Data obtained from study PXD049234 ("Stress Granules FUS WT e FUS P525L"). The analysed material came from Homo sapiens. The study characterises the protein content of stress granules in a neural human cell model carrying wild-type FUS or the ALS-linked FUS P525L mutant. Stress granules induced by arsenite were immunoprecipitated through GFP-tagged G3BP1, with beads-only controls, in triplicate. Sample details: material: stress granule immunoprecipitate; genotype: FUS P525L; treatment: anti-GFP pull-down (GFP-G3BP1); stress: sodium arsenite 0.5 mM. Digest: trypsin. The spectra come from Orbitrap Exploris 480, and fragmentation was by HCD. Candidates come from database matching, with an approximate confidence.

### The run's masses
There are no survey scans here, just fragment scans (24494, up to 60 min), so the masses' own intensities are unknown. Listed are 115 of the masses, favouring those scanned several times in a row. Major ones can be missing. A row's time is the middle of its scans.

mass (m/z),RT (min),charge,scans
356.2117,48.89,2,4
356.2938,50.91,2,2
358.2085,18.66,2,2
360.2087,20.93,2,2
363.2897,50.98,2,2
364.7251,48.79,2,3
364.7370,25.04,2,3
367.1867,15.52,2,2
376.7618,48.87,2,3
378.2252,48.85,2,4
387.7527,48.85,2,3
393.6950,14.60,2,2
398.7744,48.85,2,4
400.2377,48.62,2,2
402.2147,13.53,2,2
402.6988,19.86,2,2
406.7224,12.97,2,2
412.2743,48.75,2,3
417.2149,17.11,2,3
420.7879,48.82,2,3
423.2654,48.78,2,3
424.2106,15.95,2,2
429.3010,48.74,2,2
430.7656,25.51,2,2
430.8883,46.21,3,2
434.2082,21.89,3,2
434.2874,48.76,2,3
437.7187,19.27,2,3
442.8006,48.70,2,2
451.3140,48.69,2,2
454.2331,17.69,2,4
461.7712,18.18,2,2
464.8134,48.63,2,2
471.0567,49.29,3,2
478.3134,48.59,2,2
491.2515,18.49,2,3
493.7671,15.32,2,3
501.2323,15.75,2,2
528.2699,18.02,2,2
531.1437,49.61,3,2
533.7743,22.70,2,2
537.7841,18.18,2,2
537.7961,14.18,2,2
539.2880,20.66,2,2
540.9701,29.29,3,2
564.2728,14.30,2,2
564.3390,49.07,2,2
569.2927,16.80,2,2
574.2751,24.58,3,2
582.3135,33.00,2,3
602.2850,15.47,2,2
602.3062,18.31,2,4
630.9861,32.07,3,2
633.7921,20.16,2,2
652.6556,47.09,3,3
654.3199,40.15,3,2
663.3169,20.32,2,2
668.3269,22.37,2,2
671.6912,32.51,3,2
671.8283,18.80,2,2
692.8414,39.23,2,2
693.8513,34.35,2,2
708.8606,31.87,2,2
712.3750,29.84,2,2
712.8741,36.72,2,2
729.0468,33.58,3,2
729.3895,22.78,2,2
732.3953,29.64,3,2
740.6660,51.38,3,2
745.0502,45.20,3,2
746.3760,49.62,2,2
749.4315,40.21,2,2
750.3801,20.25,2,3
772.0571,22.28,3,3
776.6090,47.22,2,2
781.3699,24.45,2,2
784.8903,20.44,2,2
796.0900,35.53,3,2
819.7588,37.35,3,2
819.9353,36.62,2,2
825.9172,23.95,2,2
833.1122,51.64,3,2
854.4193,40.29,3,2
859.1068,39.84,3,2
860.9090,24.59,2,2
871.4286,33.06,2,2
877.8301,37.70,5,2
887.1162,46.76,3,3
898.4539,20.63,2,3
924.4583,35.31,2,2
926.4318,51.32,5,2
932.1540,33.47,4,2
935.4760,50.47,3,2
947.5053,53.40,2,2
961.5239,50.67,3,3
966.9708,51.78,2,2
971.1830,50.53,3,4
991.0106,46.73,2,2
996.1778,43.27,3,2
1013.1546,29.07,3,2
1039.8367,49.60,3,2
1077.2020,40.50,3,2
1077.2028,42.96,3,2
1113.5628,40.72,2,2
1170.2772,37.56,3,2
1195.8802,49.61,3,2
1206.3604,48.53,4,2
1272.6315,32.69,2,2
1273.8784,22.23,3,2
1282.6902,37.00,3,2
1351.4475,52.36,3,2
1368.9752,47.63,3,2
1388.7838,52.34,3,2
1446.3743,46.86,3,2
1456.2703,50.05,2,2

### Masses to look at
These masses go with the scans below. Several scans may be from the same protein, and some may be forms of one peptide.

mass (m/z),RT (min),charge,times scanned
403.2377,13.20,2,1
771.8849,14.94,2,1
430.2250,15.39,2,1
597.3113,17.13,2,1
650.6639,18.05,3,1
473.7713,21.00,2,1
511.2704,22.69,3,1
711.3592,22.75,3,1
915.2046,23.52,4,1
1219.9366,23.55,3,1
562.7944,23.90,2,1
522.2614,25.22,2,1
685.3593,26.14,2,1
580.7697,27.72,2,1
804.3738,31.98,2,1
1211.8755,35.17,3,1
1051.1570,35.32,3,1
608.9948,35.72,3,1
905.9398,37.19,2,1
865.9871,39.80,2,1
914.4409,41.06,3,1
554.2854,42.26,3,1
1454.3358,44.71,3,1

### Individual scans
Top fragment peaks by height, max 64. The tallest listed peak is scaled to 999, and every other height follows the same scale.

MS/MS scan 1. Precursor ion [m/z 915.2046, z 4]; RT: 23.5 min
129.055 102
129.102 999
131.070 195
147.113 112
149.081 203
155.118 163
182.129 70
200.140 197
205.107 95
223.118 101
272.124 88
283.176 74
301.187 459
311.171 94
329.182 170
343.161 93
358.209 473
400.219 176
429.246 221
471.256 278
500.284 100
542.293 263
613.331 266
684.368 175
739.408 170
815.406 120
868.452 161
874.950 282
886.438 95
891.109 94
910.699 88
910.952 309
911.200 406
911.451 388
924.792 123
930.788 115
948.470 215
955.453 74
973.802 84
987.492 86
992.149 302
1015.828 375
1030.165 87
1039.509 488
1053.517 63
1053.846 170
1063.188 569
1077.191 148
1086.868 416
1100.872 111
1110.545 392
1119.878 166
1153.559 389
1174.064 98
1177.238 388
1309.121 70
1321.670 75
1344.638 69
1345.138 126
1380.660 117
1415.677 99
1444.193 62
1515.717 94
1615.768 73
Best hit: KAEAAAAAMATPARPGEAEDAAERPLQDEPAAAAGPGK
Match confidence: 99%
From: Zinc finger CCHC domain-containing protein 3 (ZCCHC3, Q9NUD5)
Assigned peaks:
y1-H2O 129.10
y1 147.11
b2-H2O 182.13
b2 200.14
internal-AEA 272.12
y3-H2O 283.18
y3 301.19
b3-H2O 311.17
b3 329.18
internal-AEAA 343.16
y4 358.21
b4 400.22
y5 429.25
b5 471.26
y6 500.28
b6 542.29
b7 613.33
b8 684.37
y9 739.41
b9 815.41
y10 868.45
y18^2 874.95
b10 886.44
y27^3 891.11
prec-H2O^4 910.70
prec-NH3^4 910.95
prec-NH3^4 M+1 911.20
prec-NH3^4 M+2 911.45
y28^3 924.79
b28^3 930.79
y29^3 948.47
b20^2 955.45
b29^3 973.80
b11 987.49
y30^3 992.15
y31^3 1015.83
y32^3 1039.51
b32^3 1053.52
b32^3 M+1 1053.85
y33^3 1063.19
b33^3 1077.19
y34^3 1086.87
b34^3 1100.87
y35^3 1110.55
b35^3 1119.88
y36^3 1153.56
y24^2 1174.06
y37^3 1177.24
y14 1321.67

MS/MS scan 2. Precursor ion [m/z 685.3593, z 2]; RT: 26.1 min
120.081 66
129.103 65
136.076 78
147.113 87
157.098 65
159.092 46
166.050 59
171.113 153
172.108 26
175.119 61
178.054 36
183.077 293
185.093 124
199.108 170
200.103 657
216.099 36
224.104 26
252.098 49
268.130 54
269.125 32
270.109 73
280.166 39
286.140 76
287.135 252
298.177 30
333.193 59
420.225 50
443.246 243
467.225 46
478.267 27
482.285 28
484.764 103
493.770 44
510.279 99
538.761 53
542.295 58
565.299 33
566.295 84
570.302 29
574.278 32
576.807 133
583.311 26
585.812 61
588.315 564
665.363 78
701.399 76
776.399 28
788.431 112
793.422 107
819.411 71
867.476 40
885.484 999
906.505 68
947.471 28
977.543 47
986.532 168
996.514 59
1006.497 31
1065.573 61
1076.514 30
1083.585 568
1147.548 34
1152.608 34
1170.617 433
Best hit: AQSPTPSLPASWK
Match confidence: 99%
From: Synaptopodin-2 (SYNPO2, Q9UMS6)
Assigned peaks:
y1-H2O 129.10
y1 147.11
internal-SP-CO 157.10
imm W 159.09
internal-PT-CO 171.11
a2 172.11
b2-NH3 183.08
internal-SP 185.09
internal-PT 199.11
b2 200.10
internal-QS 216.10
internal-SPT-H2O 268.13
b3-H2O 269.13
b3-NH3 270.11
internal-PSL-H2O 280.17
internal-SPT 286.14
b3 287.14
internal-PSL 298.18
y2 333.19
y3 420.23
y8^2 443.25
b5-H2O 467.23
y9-H2O^2 484.76
y9^2 493.77
y10^2 542.30
y5-H2O 570.30
y11-H2O^2 576.81
y11^2 585.81
y5 588.32
y6 701.40
y7 788.43
y8-H2O 867.48
y8 885.48
y9 986.53
y10-H2O 1065.57
y10 1083.59
y11-H2O 1152.61
y11 1170.62

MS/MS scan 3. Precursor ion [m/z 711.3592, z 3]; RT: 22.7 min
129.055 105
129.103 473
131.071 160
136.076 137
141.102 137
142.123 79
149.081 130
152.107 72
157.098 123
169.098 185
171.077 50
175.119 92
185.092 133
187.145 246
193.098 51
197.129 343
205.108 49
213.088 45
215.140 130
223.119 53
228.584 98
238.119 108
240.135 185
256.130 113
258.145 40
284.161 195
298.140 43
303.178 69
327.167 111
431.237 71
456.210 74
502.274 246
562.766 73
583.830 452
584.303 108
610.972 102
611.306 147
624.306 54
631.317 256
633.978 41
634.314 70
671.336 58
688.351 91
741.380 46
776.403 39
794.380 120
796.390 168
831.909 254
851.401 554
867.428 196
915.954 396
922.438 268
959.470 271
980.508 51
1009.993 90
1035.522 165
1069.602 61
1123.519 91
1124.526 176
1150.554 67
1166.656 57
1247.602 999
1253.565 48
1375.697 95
Best hit: LTSPAASEKPDLAGYEAQGAR
Match confidence: 99%
From: G-protein-signaling modulator 1 (GPSM1, Q86YR5)
Assigned peaks:
imm Y 136.08
internal-PA-CO 141.10
internal-SP-CO 157.10
internal-PA 169.10
y1 175.12
internal-SP 185.09
a2 187.15
b2-H2O 197.13
internal-PD 213.09
b2 215.14
internal-SPA-H2O 238.12
internal-PAA 240.14
internal-SPA 256.13
internal-EK 258.15
b3-H2O 284.16
y3 303.18
internal-SPAA 327.17
y4 431.24
internal-PAASE 456.21
y5 502.27
internal-PAASEK 584.30
y18^3 610.97
y18^3 M+1 611.31
y12^2 624.31
y6 631.32
y13^2 688.35
y7 794.38
y15^2 796.39
y16^2 831.91
y8 851.40
y17^2 867.43
y18^2 915.95
y9 922.44
y19^2 959.47
y20^2 1009.99
y10 1035.52
y11 1150.55
y12 1247.60
y13 1375.70

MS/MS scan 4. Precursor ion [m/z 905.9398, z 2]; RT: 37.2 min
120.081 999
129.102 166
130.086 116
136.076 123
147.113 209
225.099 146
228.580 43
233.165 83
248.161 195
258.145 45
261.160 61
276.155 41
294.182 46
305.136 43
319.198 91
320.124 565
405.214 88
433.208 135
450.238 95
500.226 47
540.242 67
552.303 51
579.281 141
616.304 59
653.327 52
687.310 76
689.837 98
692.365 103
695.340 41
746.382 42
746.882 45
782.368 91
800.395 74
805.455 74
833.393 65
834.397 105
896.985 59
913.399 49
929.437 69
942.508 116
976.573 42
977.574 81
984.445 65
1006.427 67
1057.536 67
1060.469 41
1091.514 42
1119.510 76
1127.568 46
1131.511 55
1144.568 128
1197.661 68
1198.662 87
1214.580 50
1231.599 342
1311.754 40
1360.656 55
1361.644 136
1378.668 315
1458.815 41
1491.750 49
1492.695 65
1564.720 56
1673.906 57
Best hit: GDFLFSSDHLIEMATK
Match confidence: 99%
From: Unconventional myosin-Ib (MYO1B, O43795)
Assigned peaks:
imm F 120.08
y1-H2O 129.10
y1-NH3 130.09
y1 147.11
internal-FL-CO 233.17
y2 248.16
internal-FL 261.16
y3 319.20
b3 320.12
a4 405.21
b4 433.21
y4 450.24
y5 579.28
y11^2 616.30
y12^2 689.84
y6 692.37
y13^2 746.38
y13^2 M+1 746.88
b14^2 782.37
y7 805.46
y8 942.51
b9 1006.43
y9 1057.54
a10 1091.51
b10 1119.51
y10 1144.57
b11-H2O 1214.58
y11 1231.60
y12-H2O 1360.66
b12 1361.64
y12 1378.67
y13 1491.75
Probable co-eluting peptide: HSQFIGYPITLYLEK, charge 2, m/z 904.98; its peaks: b2 225.10, y2 276.16, b4 500.23, y4 552.30, b7 833.39, y8 976.57

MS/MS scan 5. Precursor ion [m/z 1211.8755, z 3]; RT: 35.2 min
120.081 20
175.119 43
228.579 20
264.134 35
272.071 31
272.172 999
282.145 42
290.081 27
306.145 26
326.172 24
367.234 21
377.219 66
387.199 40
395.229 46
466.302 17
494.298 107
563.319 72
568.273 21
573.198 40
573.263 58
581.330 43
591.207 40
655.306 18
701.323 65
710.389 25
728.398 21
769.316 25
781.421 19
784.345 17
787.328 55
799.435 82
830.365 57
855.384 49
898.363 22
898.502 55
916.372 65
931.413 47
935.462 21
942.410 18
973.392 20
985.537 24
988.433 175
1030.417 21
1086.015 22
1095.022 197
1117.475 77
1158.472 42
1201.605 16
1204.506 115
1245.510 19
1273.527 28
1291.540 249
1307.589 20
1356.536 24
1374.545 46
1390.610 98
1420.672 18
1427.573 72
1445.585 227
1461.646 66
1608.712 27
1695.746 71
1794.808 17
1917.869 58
Best hit: EC[Carbamidomethyl]VDSPVEGGQSEAPPSLVSFAVSSEGTEQGEDPR
Match confidence: 99%
From: Synaptopodin-2 (SYNPO2, Q9UMS6)
Assigned peaks:
imm F 120.08
y1 175.12
internal-PPS-H2O 264.13
b2-H2O 272.07
y2 272.17
internal-PPS 282.15
b2 290.08
internal-SFA 306.15
internal-PVE 326.17
y3 387.20
internal-PPSL 395.23
internal-PPSLV 494.30
internal-PVEGGQ 568.27
b5-H2O 573.20
y5 573.26
internal-PPSLVS 581.33
b5 591.21
y6 701.32
b7-H2O 769.32
b7 787.33
y7 830.37
b8-H2O 898.36
b8 916.37
y8 931.41
b9 973.39
y9 988.43
b10 1030.42
y21-H2O^2 1086.02
y21^2 1095.02
y10 1117.48
b11 1158.47
y11 1204.51
b12 1245.51
y12-H2O 1273.53
y12 1291.54
b13-H2O 1356.54
b13 1374.55
y13 1390.61
b14-H2O 1427.57
b14 1445.59
y14 1461.65
y15 1608.71
y16 1695.75
y17 1794.81

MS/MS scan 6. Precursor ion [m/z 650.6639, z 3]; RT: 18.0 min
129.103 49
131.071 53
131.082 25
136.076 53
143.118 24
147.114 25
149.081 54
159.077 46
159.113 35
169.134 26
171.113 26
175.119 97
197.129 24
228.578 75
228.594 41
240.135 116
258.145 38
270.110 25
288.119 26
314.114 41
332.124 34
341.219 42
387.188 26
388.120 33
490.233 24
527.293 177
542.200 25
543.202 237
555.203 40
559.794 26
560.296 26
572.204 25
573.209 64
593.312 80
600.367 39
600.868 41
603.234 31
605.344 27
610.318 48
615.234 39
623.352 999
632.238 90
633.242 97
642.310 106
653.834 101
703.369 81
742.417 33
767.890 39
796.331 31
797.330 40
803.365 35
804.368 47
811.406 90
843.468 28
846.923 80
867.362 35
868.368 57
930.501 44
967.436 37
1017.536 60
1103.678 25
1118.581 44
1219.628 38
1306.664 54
Best hit: ASVASEVSTTSSTSKPPTGR
Match confidence: 99%
From: Centrosomal protein of 170 kDa (CEP170, Q5SW79)
Assigned peaks:
a2 131.08
b2 159.08
y1 175.12
b3-H2O 240.14
b3 258.15
internal-ASE-H2O 270.11
internal-ASE 288.12
internal-VASE 387.19
y5 527.29
y11^2 559.79
y11^2 M+1 560.30
y12^2 610.32
y13^2 653.83
y14^2 703.37
y7 742.42
y15^2 767.89
y16^2 811.41
y8 843.47
y17^2 846.92
y9 930.50
y10 1017.54
y11 1118.58
y12 1219.63
y13 1306.66

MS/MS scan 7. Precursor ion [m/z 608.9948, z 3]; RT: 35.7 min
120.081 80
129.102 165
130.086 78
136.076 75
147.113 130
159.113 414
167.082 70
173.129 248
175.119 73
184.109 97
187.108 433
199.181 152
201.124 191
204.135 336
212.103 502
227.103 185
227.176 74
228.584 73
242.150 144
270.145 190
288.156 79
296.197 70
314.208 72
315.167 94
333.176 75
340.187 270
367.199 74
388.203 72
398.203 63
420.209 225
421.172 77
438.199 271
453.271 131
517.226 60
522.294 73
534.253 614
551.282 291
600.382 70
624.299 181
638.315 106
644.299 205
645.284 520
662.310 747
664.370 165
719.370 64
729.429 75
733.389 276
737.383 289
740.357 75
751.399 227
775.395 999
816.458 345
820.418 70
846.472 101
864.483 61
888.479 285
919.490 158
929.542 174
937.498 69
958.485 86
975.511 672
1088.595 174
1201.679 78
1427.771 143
Best hit: VSPNPELLSLLQNSEGK
Match confidence: 99%
From: Synaptopodin-2 (SYNPO2, Q9UMS6)
Assigned peaks:
y1-H2O 129.10
y1-NH3 130.09
y1 147.11
a2 159.11
internal-LS-CO 173.13
internal-PN-CO 184.11
b2 187.11
internal-LL-CO 199.18
internal-LS 201.12
y2 204.14
internal-PN 212.10
internal-PE 227.10
internal-LL 227.18
internal-LQ 242.15
internal-LLS-H2O 296.20
internal-LLS 314.21
y3-H2O 315.17
y3 333.18
internal-PEL 340.19
y7^2 388.20
b4 398.20
y4 420.21
internal-PNPE 438.20
internal-PELL 453.27
y5-NH3 517.23
y5 534.25
internal-PNPEL 551.28
b6 624.30
y6-H2O 644.30
y6-NH3 645.28
y6 662.31
internal-PNPELL 664.37
b7-H2O 719.37
b7 737.38
y7 775.40
y8 888.48
b9-H2O 919.49
b9 937.50
y9-NH3 958.49
y9 975.51
y10 1088.60
y11 1201.68
y13 1427.77
Probable co-eluting peptide: SSLLSEIQALR, charge 2, m/z 608.85; its peaks: y1 175.12, b3 288.16, y5 600.38, y6 729.43, y7 816.46, y8 929.54

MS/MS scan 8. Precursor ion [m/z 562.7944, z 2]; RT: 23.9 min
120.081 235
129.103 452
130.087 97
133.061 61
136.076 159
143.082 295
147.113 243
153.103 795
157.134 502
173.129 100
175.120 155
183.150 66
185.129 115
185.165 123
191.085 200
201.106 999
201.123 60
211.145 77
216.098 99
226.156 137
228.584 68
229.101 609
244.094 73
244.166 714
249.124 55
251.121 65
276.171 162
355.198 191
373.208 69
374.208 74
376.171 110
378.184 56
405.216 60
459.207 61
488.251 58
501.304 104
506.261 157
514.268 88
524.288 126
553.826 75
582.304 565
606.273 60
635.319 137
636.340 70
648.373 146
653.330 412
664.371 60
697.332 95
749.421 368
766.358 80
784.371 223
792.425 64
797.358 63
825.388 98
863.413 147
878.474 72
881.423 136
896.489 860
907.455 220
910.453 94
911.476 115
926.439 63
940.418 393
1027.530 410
Best hit: PMFTFKEPK
Match confidence: 99%
From: Synaptopodin-2 (SYNPO2, Q9UMS6)
Assigned peaks:
imm F 120.08
y1-H2O 129.10
y1-NH3 130.09
y1 147.11
a2 201.11
y2-H2O 226.16
b2 229.10
y2 244.17
internal-FT 249.12
internal-FK 276.17
y3-H2O 355.20
y3 373.21
b3 376.17
internal-FKE 405.22
b4-H2O 459.21
y4 501.30
internal-TFKE 506.26
y8^2 514.27
internal-FTFK 524.29
b5-H2O 606.27
y5 648.37
y6 749.42
b7-H2O 863.41
y7-H2O 878.47
b7 881.42
y7 896.49
y8 1027.53

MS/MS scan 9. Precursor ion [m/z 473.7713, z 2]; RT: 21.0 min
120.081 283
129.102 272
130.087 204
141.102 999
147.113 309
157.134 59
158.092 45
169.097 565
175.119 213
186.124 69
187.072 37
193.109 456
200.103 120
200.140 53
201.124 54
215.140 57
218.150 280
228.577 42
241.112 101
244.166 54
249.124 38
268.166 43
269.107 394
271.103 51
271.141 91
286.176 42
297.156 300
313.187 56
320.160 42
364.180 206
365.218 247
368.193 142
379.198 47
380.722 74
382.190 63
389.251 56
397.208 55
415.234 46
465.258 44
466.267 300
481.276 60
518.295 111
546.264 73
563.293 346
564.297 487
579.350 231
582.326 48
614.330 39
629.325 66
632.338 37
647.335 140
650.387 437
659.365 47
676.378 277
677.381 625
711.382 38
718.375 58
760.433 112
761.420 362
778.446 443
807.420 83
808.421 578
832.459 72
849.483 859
Best hit: PAQALTFAK
Match confidence: 99%
From: G-protein-signaling modulator 1 (GPSM1, Q86YR5)
Assigned peaks:
imm F 120.08
y1-H2O 129.10
y1-NH3 130.09
a2 141.10
y1 147.11
b2 169.10
internal-AQ 200.10
y2-H2O 200.14
y2-NH3 201.12
internal-LT 215.14
y2 218.15
internal-TF 249.12
internal-ALT-H2O 268.17
internal-AQA 271.14
internal-ALT 286.18
b3 297.16
internal-QAL 313.19
internal-TFA 320.16
y3 365.22
b4 368.19
y7-H2O^2 380.72
prec-NH3^2 465.26
y4 466.27
b5 481.28
y5 579.35
b6 582.33
y6 650.39
b7-H2O 711.38
y7-H2O 760.43
y7-NH3 761.42
y7 778.45
y8-NH3 832.46
y8 849.48

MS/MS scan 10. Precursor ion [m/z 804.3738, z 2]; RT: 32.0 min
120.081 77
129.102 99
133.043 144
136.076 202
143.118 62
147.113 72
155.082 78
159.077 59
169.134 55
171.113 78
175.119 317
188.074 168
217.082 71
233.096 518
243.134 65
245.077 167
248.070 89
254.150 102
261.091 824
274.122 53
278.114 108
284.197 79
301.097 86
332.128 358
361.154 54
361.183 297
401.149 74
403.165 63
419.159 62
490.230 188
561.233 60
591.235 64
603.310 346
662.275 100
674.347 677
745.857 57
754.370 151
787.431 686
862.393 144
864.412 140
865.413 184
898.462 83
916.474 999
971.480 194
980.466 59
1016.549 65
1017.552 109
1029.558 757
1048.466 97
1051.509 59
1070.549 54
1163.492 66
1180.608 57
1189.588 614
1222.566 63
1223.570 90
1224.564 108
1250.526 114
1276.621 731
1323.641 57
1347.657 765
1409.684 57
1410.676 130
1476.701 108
Best hit: MEASC[Carbamidomethyl]LELALEGER
Match confidence: 99%
From: G-protein-signaling modulator 1 (GPSM1, Q86YR5) (or a close relative)
Assigned peaks:
imm C(cam) 133.04
internal-AS 159.08
y1 175.12
a2 233.10
internal-LE 243.13
internal-SC[Carbamidomethyl] 248.07
b2 261.09
internal-C[Carbamidomethyl]L 274.12
b3 332.13
internal-SC[Carbamidomethyl]L 361.15
y3 361.18
b4-H2O 401.15
internal-C[Carbamidomethyl]LE 403.17
b4 419.16
y4 490.23
y5 603.31
y6 674.35
y7 787.43
y8-H2O 898.46
y8 916.47
y9 1029.56
y10 1189.59
y11 1276.62
y12 1347.66
y13 1476.70
Probable co-eluting peptide: DELSDWSLAGEDDR, charge 2, m/z 804.34; its peaks: b2 245.08, y5 591.24, y6 662.28, y8 862.39, y9 1048.47, y10 1163.49, y11 1250.53

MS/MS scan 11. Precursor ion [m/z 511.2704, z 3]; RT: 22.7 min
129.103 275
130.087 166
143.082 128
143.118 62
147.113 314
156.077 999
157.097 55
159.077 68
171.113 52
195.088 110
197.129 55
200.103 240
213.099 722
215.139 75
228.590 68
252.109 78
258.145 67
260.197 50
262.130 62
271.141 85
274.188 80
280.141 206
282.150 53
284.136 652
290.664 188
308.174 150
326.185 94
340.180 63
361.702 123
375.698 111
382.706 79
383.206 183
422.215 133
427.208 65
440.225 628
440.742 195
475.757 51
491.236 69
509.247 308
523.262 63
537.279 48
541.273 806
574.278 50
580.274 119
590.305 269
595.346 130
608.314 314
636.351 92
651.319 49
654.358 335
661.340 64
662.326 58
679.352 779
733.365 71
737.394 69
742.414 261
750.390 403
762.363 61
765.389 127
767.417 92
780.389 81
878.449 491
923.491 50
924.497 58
Best hit: AVHNSVAAQLTGVAGH
Match confidence: 99%
From: Zinc finger CCHC domain-containing protein 3 (ZCCHC3, Q9NUD5)
Assigned peaks:
internal-GV-CO 129.10
a2 143.12
y1 156.08
internal-GV 157.10
internal-TG 159.08
b2 171.11
y2-H2O 195.09
internal-LT-H2O 197.13
internal-AQ 200.10
y2 213.10
internal-LT 215.14
internal-HN 252.11
internal-SVA 258.15
y6^2 271.14
y3 284.14
b3 308.17
b7^2 340.18
b8^2 375.70
y8-H2O^2 382.71
y4 383.21
b4 422.22
y5 440.23
b5-H2O 491.24
b5 509.25
y6-H2O 523.26
y6 541.27
b6-H2O 590.31
b6 608.31
y7-H2O 636.35
y7 654.36
b7-H2O 661.34
b7-NH3 662.33
b7 679.35
b8-NH3 733.37
b8 750.39
y8-NH3 765.39
b9 878.45
y10 924.50
Probable co-eluting peptide: AAHFFSTLK, charge 2, m/z 511.28; its peaks: b2 143.08, y1 147.11, y2 260.20, b3 280.14, b4 427.21, b5 574.28, y5 595.35, y6 742.41, b7 762.36

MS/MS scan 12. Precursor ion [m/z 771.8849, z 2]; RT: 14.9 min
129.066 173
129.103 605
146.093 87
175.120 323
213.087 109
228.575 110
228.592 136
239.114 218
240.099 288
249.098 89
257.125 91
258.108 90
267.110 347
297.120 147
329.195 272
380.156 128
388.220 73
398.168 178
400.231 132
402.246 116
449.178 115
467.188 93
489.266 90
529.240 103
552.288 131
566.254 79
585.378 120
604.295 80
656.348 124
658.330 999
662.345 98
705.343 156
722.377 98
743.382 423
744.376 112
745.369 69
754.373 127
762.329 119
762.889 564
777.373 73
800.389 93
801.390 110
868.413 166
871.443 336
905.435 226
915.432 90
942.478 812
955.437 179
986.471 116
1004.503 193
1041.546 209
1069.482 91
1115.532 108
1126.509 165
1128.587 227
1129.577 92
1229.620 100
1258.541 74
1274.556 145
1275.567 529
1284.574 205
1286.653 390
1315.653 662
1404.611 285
Best hit: QQGTSVAQSGAQAPGR
Match confidence: 99%
From: DNA-binding protein REPIN1 (REPIN1, Q9BWE0)
Assigned peaks:
y1 175.12
b2-H2O 239.11
b2-NH3 240.10
b2 257.13
b3-NH3 297.12
y3 329.20
b4-NH3 398.17
y4 400.23
y7 656.35
y8 743.38
prec-H2O^2 762.89
b8 800.39
y9 871.44
y10 942.48
y11 1041.55
b12-NH3 1126.51
y12 1128.59
y13 1229.62
y14 1286.65

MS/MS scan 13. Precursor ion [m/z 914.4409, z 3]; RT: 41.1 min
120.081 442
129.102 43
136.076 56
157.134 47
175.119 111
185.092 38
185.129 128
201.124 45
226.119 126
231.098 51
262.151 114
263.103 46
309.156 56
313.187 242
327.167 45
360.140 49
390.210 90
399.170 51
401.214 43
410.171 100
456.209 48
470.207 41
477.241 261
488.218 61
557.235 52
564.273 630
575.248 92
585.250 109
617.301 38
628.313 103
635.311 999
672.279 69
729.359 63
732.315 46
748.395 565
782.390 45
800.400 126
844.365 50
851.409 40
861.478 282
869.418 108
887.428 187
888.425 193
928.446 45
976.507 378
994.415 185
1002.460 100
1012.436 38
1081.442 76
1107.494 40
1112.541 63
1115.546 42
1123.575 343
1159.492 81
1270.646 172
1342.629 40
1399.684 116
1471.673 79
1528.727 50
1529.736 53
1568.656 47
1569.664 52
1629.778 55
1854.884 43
Best hit: IAQPSMTASPQTEEFFDLIASSQSR
Match confidence: 99%
From: G-protein-signaling modulator 1 (GPSM1, Q86YR5)
Assigned peaks:
imm F 120.08
a2 157.13
y1 175.12
internal-PS 185.09
b2 185.13
internal-QP 226.12
internal-TE 231.10
y2 262.15
internal-FD 263.10
y6-H2O^2 309.16
b3 313.19
internal-PQT 327.17
internal-TEE 360.14
y3 390.21
internal-FFD 410.17
internal-PQTE 456.21
y4 477.24
internal-PSMTA 488.22
y5 564.27
internal-PSMTAS 575.25
internal-PQTEE 585.25
y6-H2O 617.30
b6 628.31
y6 635.31
b7 729.36
internal-PQTEEF 732.32
y7 748.40
b8-H2O 782.39
b8 800.40
y8 861.48
b9-H2O 869.42
b9 887.43
b9 M+1 888.43
y9 976.51
b11 1112.54
y10 1123.58
y11 1270.65
b13 1342.63
y12 1399.68
b14 1471.67
y13 1528.73
y13 M+1 1529.74
y14 1629.78
y16 1854.88

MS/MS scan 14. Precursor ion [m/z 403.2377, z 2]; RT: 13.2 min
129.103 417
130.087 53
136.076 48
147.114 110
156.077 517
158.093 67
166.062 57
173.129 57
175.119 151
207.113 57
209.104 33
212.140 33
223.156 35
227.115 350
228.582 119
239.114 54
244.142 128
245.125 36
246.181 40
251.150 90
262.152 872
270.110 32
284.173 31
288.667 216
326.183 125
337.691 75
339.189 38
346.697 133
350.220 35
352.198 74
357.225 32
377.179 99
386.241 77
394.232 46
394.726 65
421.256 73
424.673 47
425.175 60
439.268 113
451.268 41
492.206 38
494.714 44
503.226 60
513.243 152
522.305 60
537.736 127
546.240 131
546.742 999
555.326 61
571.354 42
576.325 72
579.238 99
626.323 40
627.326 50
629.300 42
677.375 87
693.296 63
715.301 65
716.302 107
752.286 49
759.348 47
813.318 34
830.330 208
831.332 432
Best hit: KTHLVAH
Match confidence: 99%
From: DNA-binding protein REPIN1 (REPIN1, Q9BWE0)
Assigned peaks:
y1 156.08
y2-H2O 209.10
b2-H2O 212.14
y2 227.12
y5^2 288.67
y3 326.18
y6^2 339.19
internal-HLV 350.22
internal-THL 352.20
prec-H2O^2 394.23
prec-NH3^2 394.73
y4-H2O 421.26
y4 439.27
internal-THLV 451.27
y5 576.33
y6 677.38

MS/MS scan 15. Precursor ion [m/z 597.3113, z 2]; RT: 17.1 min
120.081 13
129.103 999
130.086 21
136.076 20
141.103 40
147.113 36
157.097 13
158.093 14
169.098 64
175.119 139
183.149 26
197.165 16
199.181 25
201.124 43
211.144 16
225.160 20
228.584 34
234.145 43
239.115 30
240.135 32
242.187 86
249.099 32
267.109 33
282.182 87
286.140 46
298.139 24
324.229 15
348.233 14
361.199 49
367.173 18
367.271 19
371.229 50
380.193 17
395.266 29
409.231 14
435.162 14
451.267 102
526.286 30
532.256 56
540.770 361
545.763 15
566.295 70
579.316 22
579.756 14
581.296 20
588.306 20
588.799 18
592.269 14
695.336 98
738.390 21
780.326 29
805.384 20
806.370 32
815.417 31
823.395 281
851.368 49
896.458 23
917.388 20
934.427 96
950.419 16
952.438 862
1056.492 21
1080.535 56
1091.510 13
Best hit: IKEQEDYIR
Match confidence: 99%
From: Centrosomal protein of 170 kDa (CEP170, Q5SW79) (or a close relative)
Assigned peaks:
imm Y 136.08
y1-NH3 158.09
y1 175.12
b2-NH3 225.16
b2 242.19
b3 371.23
y3 451.27
y8-NH3^2 532.26
y8^2 540.77
y4 566.30
prec-H2O^2 588.31
prec-NH3^2 588.80
y5 695.34
y6-H2O 805.38
y6-NH3 806.37
y6 823.40
y7-H2O 934.43
y7 952.44
y8 1080.54

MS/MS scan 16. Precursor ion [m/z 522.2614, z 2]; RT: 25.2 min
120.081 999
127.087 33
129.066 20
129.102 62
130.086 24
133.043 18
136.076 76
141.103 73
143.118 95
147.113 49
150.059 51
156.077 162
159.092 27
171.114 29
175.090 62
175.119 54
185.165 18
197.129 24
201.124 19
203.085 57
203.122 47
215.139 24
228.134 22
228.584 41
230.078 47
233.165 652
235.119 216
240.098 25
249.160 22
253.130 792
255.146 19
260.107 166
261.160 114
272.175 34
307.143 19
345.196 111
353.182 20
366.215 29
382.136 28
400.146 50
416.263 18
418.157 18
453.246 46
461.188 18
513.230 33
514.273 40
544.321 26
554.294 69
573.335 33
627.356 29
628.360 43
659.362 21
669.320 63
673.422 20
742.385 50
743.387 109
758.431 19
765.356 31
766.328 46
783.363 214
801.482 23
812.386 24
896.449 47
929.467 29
Best hit: FLNDTSLPH
Match confidence: 99%
From: Unconventional myosin-Ib (MYO1B, O43795)
Assigned peaks:
imm F 120.08
y1 156.08
internal-SL 201.12
internal-LN 228.13
internal-ND 230.08
a2 233.17
y2-H2O 235.12
y2 253.13
b2 261.16
y3 366.22
internal-NDTS 418.16
y4 453.25
y5 554.29
y6 669.32
y7-H2O 765.36
y7 783.36
y8 896.45

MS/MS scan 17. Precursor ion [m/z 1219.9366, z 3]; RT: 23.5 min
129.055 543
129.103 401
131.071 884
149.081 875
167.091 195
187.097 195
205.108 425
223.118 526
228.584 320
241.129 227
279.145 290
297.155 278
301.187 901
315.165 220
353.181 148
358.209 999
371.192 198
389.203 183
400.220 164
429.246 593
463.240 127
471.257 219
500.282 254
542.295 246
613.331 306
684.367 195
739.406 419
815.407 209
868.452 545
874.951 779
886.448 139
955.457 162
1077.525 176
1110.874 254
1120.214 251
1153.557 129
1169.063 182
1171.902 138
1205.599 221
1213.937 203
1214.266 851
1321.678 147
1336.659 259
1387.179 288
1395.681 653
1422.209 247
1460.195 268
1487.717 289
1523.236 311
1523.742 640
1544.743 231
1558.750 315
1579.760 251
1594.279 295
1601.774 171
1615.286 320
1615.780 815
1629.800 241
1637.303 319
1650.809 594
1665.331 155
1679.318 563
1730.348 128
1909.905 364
Same neutral mass as scan 1, at another charge and at about the same time. Shared peaks include scan 1's y4, y5, y6, y9, y10, y14, y18^2 and y36^3.
Best hit: KAEAAAAAMATPARPGEAEDAAERPLQDEPAAAAGPGK
Match confidence: 90%
From: Zinc finger CCHC domain-containing protein 3 (ZCCHC3, Q9NUD5)
Assigned peaks:
y1-H2O 129.10
internal-AAGP 297.16
y3 301.19
y4 358.21
b4 400.22
y5 429.25
b5 471.26
y6 500.28
b6 542.30
b7 613.33
b8 684.37
y9 739.41
b9 815.41
y10 868.45
y18^2 874.95
b10 886.45
b20^2 955.46
y36^3 1153.56
b24^2 1169.06
prec-H2O^3 1213.94
prec-NH3^3 1214.27
y14 1321.68
b28-NH3^2 1387.18
b28^2 1395.68
y29^2 1422.21
b29^2 1460.20
y30^2 1487.72
y31^2 1523.24
y31^2 M+1 1523.74
y32^2 1558.75
b32^2 1579.76
y33^2 1594.28
b33^2 1615.29
b33^2 M+1 1615.78
y34^2 1629.80
b34^2 1650.81
y35^2 1665.33
b35^2 1679.32
b20 1909.91

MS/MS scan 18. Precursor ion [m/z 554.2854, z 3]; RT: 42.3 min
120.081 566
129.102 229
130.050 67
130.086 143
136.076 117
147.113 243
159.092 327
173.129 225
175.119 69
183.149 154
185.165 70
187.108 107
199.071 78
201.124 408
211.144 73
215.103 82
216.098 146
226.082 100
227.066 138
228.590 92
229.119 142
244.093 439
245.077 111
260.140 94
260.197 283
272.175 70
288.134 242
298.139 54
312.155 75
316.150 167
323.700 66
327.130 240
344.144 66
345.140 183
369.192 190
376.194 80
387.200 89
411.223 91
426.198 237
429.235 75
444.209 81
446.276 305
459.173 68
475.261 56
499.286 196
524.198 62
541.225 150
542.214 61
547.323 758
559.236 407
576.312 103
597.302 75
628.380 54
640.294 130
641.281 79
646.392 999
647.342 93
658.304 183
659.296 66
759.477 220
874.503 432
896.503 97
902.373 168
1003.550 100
Best hit: NETVDVEDIVTWLK
Match confidence: 99%
From: Zinc finger CCHC domain-containing protein 3 (ZCCHC3, Q9NUD5)
Assigned peaks:
y1-H2O 129.10
y1-NH3 130.09
y1 147.11
imm W 159.09
internal-TV-CO 173.13
internal-VD-CO 187.11
internal-TV 201.12
internal-VD 215.10
a2 216.10
b2-H2O 226.08
b2-NH3 227.07
internal-VE 229.12
b2 244.09
internal-ED 245.08
internal-TW-CO 260.14
y2 260.20
internal-TW 288.13
internal-TVD-H2O 298.14
internal-TVD 316.15
y5^2 323.70
b3-H2O 327.13
internal-DVE 344.14
b3 345.14
internal-VTW-H2O 369.19
internal-VTW 387.20
b4-H2O 426.20
internal-DIVT 429.24
b4 444.21
y3 446.28
internal-DVED 459.17
b5-H2O 541.23
b5-NH3 542.21
y4 547.32
b5 559.24
y5-H2O 628.38
b6-H2O 640.29
b6-NH3 641.28
y5 646.39
b6 658.30
y6 759.48
y7 874.50
b8 902.37
y8 1003.55

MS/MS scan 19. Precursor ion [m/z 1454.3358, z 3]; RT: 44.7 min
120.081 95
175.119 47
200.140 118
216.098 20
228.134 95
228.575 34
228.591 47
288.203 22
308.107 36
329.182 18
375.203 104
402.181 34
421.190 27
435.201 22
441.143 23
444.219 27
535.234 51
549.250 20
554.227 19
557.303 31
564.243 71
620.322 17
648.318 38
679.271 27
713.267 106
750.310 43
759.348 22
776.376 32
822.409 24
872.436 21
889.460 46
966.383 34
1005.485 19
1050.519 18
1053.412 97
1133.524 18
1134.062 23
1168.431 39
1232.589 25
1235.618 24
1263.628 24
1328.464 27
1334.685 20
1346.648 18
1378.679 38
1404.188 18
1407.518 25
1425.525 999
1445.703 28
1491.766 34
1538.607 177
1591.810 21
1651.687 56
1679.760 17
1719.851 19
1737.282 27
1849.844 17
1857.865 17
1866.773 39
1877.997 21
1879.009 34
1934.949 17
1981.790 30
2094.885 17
Best hit: NLFC[Carbamidomethyl]LQLDEVNVGAHEISNILDSQLLPC[Carbamidomethyl]DSSEADEMER
Match confidence: 99%
From: Syntaxin-binding protein 4 (STXBP4, Q6ZWJ1)
Assigned peaks:
imm F 120.08
y1 175.12
a2 200.14
internal-SQ 216.10
b2 228.13
internal-FC[Carbamidomethyl] 308.11
internal-SQL 329.18
b3 375.20
internal-C[Carbamidomethyl]LQ 402.18
internal-LFC[Carbamidomethyl] 421.19
y3 435.20
b4 535.23
internal-FC[Carbamidomethyl]LQ 549.25
y4 564.24
a5 620.32
b5 648.32
y5 679.27
y12^2 713.27
y6 750.31
b6-NH3 759.35
b6 776.38
b7-NH3 872.44
b7 889.46
y8 966.38
y9 1053.41
b9 1133.52
b20^2 1134.06
y10 1168.43
b10 1232.59
y11 1328.46
b11 1346.65
y12-H2O 1407.52
y12 1425.53
b12 1445.70
y13 1538.61
y14 1651.69
y16 1866.77
b17-H2O 1934.95
y17 1981.79
y18 2094.89

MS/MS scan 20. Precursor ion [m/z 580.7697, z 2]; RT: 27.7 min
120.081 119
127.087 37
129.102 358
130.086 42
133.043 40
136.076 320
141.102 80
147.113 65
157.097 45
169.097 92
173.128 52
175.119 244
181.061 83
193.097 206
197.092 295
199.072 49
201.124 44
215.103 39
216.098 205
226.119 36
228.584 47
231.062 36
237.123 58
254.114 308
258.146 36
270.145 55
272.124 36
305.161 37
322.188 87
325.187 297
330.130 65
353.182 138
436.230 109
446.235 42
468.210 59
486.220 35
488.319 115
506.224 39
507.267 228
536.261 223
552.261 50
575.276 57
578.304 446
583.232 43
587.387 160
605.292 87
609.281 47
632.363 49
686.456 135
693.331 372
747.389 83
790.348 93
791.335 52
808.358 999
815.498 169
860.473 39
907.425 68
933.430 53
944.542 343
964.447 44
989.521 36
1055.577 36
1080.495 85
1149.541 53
Best hit: VN[Ammonia-loss]GVDDAANFR
Match confidence: 75%
Lower-ranked matches: something unlisted (confidence 25%)
From: Unconventional myosin-Ib (MYO1B, O43795), if the peptide is right
Assigned peaks:
imm F 120.08
internal-GV-CO 129.10
internal-GV 157.10
a2 169.10
y1 175.12
b2 197.09
internal-VD 215.10
a3 226.12
internal-DD 231.06
b3 254.11
internal-GVD 272.12
y2-NH3 305.16
y2 322.19
a4 325.19
internal-VDD 330.13
b4 353.18
y3 436.23
b5 468.21
y4 507.27
y5 578.30
b6 583.23
y6 693.33
y7-H2O 790.35
y7-NH3 791.34
y7 808.36
y8 907.43
y9 964.45

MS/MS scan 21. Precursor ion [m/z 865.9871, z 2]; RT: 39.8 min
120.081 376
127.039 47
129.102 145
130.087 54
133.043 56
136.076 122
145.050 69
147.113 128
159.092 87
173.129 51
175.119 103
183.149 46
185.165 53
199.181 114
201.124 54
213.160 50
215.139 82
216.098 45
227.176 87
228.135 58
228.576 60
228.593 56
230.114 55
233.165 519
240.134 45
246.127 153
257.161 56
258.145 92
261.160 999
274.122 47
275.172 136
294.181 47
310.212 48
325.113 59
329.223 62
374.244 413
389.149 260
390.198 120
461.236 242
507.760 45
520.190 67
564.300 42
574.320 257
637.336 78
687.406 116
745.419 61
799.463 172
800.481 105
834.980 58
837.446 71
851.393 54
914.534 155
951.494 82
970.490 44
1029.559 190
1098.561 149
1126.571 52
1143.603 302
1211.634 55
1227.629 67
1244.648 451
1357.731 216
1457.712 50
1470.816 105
Best hit: IFLLTNN[Deamidated]NLLLADQK
Match confidence: 95%
From: Unconventional myosin-Ib (MYO1B, O43795)
Assigned peaks:
imm F 120.08
y1-H2O 129.10
y1-NH3 130.09
y1 147.11
internal-LL-CO 199.18
internal-LT 215.14
internal-TN 216.10
internal-LL 227.18
internal-NL 228.14
a2 233.17
y2-H2O 257.16
y2-NH3 258.15
b2 261.16
y2 275.17
b3 374.24
y3 390.20
y4 461.24
y5 574.32
y6 687.41
y7 800.48
y8 914.53
y9 1029.56
y10-NH3 1126.57
y10 1143.60
y11-NH3 1227.63
y11 1244.65
y12 1357.73
y13 1470.82

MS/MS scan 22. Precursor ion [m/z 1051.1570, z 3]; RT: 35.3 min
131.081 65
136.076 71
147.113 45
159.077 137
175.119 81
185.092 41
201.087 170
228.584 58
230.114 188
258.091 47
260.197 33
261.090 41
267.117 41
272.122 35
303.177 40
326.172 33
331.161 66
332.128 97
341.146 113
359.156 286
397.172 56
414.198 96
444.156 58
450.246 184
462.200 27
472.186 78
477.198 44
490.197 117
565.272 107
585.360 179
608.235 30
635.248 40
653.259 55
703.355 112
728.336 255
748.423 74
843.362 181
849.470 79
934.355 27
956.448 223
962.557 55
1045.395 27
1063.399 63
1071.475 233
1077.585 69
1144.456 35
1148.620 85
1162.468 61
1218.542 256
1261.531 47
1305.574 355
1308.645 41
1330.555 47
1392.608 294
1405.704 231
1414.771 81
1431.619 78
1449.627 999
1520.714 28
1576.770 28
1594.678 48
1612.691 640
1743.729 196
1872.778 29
Best hit: ASGSGLC[Carbamidomethyl]EGDEVVSINGNPC[Carbamidomethyl]ADLTYPEVIK
Match confidence: 99%
From: Synaptopodin-2 (SYNPO2, Q9UMS6)
Assigned peaks:
a2 131.08
imm Y 136.08
y1 147.11
b2 159.08
y2 260.20
internal-PEV 326.17
internal-PC[Carbamidomethyl]AD 444.16
y5 585.36
y12^2 703.36
y6 748.42
y7 849.47
b10 934.36
y8 962.56
b11-H2O 1045.40
b11 1063.40
y9 1077.59
b12-H2O 1144.46
y10 1148.62
b12 1162.47
b13 1261.53
y11 1308.65
b14-H2O 1330.56
y12 1405.70
y14 1576.77
Probable co-eluting peptide: SAAEMYGSSFDLDYDFQR, charge 2, m/z 1051.44; its peaks: y1 175.12, b3 230.11, y2 303.18, b4 359.16, y3 450.25, b5 490.20, y4 565.27, b6 653.26, y5 728.34, y6 843.36, y7 956.45, y8 1071.48, y9 1218.54, y10 1305.57, y11 1392.61, y12 1449.63, y13 1612.69, y14 1743.73, y15 1872.78

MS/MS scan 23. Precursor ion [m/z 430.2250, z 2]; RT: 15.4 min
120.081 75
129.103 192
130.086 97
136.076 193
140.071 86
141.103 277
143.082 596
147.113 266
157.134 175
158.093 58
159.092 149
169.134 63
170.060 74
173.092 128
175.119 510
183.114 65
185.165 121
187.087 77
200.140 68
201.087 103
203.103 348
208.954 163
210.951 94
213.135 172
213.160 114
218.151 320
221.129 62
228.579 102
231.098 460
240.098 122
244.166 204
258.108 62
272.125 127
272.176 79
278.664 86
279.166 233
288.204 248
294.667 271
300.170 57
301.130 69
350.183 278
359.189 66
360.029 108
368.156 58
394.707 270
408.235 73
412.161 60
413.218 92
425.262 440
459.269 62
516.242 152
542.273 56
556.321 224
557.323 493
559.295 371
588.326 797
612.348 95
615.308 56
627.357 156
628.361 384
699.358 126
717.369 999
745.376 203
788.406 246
Best hit: AAEYHLR
Match confidence: 99%
From: G-protein-signaling modulator 1 (GPSM1, Q86YR5)
Assigned peaks:
imm Y 136.08
b2 143.08
y1-NH3 158.09
internal-AE-CO 173.09
y1 175.12
internal-AE 201.09
b3 272.13
y2 288.20
y4^2 294.67
internal-YH 301.13
y5-H2O^2 350.18
y5^2 359.19
y6^2 394.71
y3-NH3 408.24
y3 425.26
y4 588.33
y5-H2O 699.36
y5 717.37
y6 788.41

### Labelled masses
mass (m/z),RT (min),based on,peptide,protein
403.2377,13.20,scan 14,KTHLVAH,REPIN1
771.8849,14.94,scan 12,QQGTSVAQSGAQAPGR,REPIN1
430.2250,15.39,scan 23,AAEYHLR,GPSM1
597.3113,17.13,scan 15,IKEQEDYIR,CEP170 (or a close relative)
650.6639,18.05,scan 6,ASVASEVSTTSSTSKPPTGR,CEP170
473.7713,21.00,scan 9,PAQALTFAK,GPSM1
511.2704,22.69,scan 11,AVHNSVAAQLTGVAGH,ZCCHC3
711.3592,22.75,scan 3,LTSPAASEKPDLAGYEAQGAR,GPSM1
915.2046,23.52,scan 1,KAEAAAAAMATPARPGEAEDAAERPLQDEPAAAAGPGK,ZCCHC3
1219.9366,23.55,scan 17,KAEAAAAAMATPARPGEAEDAAERPLQDEPAAAAGPGK,ZCCHC3
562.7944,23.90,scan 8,PMFTFKEPK,SYNPO2
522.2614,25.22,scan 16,FLNDTSLPH,MYO1B
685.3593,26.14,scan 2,AQSPTPSLPASWK,SYNPO2
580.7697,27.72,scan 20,VN[Ammonia-loss]GVDDAANFR (uncertain),"MYO1B, if the peptide is right"
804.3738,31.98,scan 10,MEASC[Carbamidomethyl]LELALEGER,GPSM1 (or a close relative)
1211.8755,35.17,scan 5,EC[Carbamidomethyl]VDSPVEGGQSEAPPSLVSFAVSSEGTEQGEDPR,SYNPO2
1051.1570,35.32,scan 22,ASGSGLC[Carbamidomethyl]EGDEVVSINGNPC[Carbamidomethyl]ADLTYPEVIK,SYNPO2
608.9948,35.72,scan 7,VSPNPELLSLLQNSEGK,SYNPO2
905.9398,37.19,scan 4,GDFLFSSDHLIEMATK,MYO1B
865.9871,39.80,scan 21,IFLLTNN[Deamidated]NLLLADQK,MYO1B
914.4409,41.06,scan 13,IAQPSMTASPQTEEFFDLIASSQSR,GPSM1
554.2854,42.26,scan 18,NETVDVEDIVTWLK,ZCCHC3
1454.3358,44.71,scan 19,NLFC[Carbamidomethyl]LQLDEVNVGAHEISNILDSQLLPC[Carbamidomethyl]DSSEADEMER,STXBP4

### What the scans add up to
- Scans 1, 11, 17 and 18: 3 peptides of Zinc finger CCHC domain-containing protein 3 (ZCCHC3, Q9NUD5). These scans cover residues 125-162, 261-274 and 388-403 of its 403 residues.
- Scans 2, 5, 7, 8 and 22: 5 peptides of Synaptopodin-2 (SYNPO2, Q9UMS6). These scans cover residues 42-71, 306-340, 695-720 and 900-912 of its 1093 residues.
- Scans 3, 9, 10, 13 and 23: 5 peptides of G-protein-signaling modulator 1 (GPSM1, Q86YR5). These scans cover residues 24-37, 308-314, 345-353, 385-405 and 537-561 of its 675 residues. 1 of the peptides could also come from a close relative.
- Scans 4, 16 and 21: 3 peptides of Unconventional myosin-Ib (MYO1B, O43795). These scans cover residues 499-507, 1007-1021 and 1061-1076 of its 1136 residues. Scan 20 may belong here too.
- Scans 6 and 15: 2 peptides of Centrosomal protein of 170 kDa (CEP170, Q5SW79). These scans cover residues 1122-1141 and 1285-1293 of its 1584 residues. 1 of the peptides could also come from a close relative.
- Scans 12 and 14: 2 peptides of DNA-binding protein REPIN1 (REPIN1, Q9BWE0). These scans cover residues 40-55 and 415-421 of its 567 residues.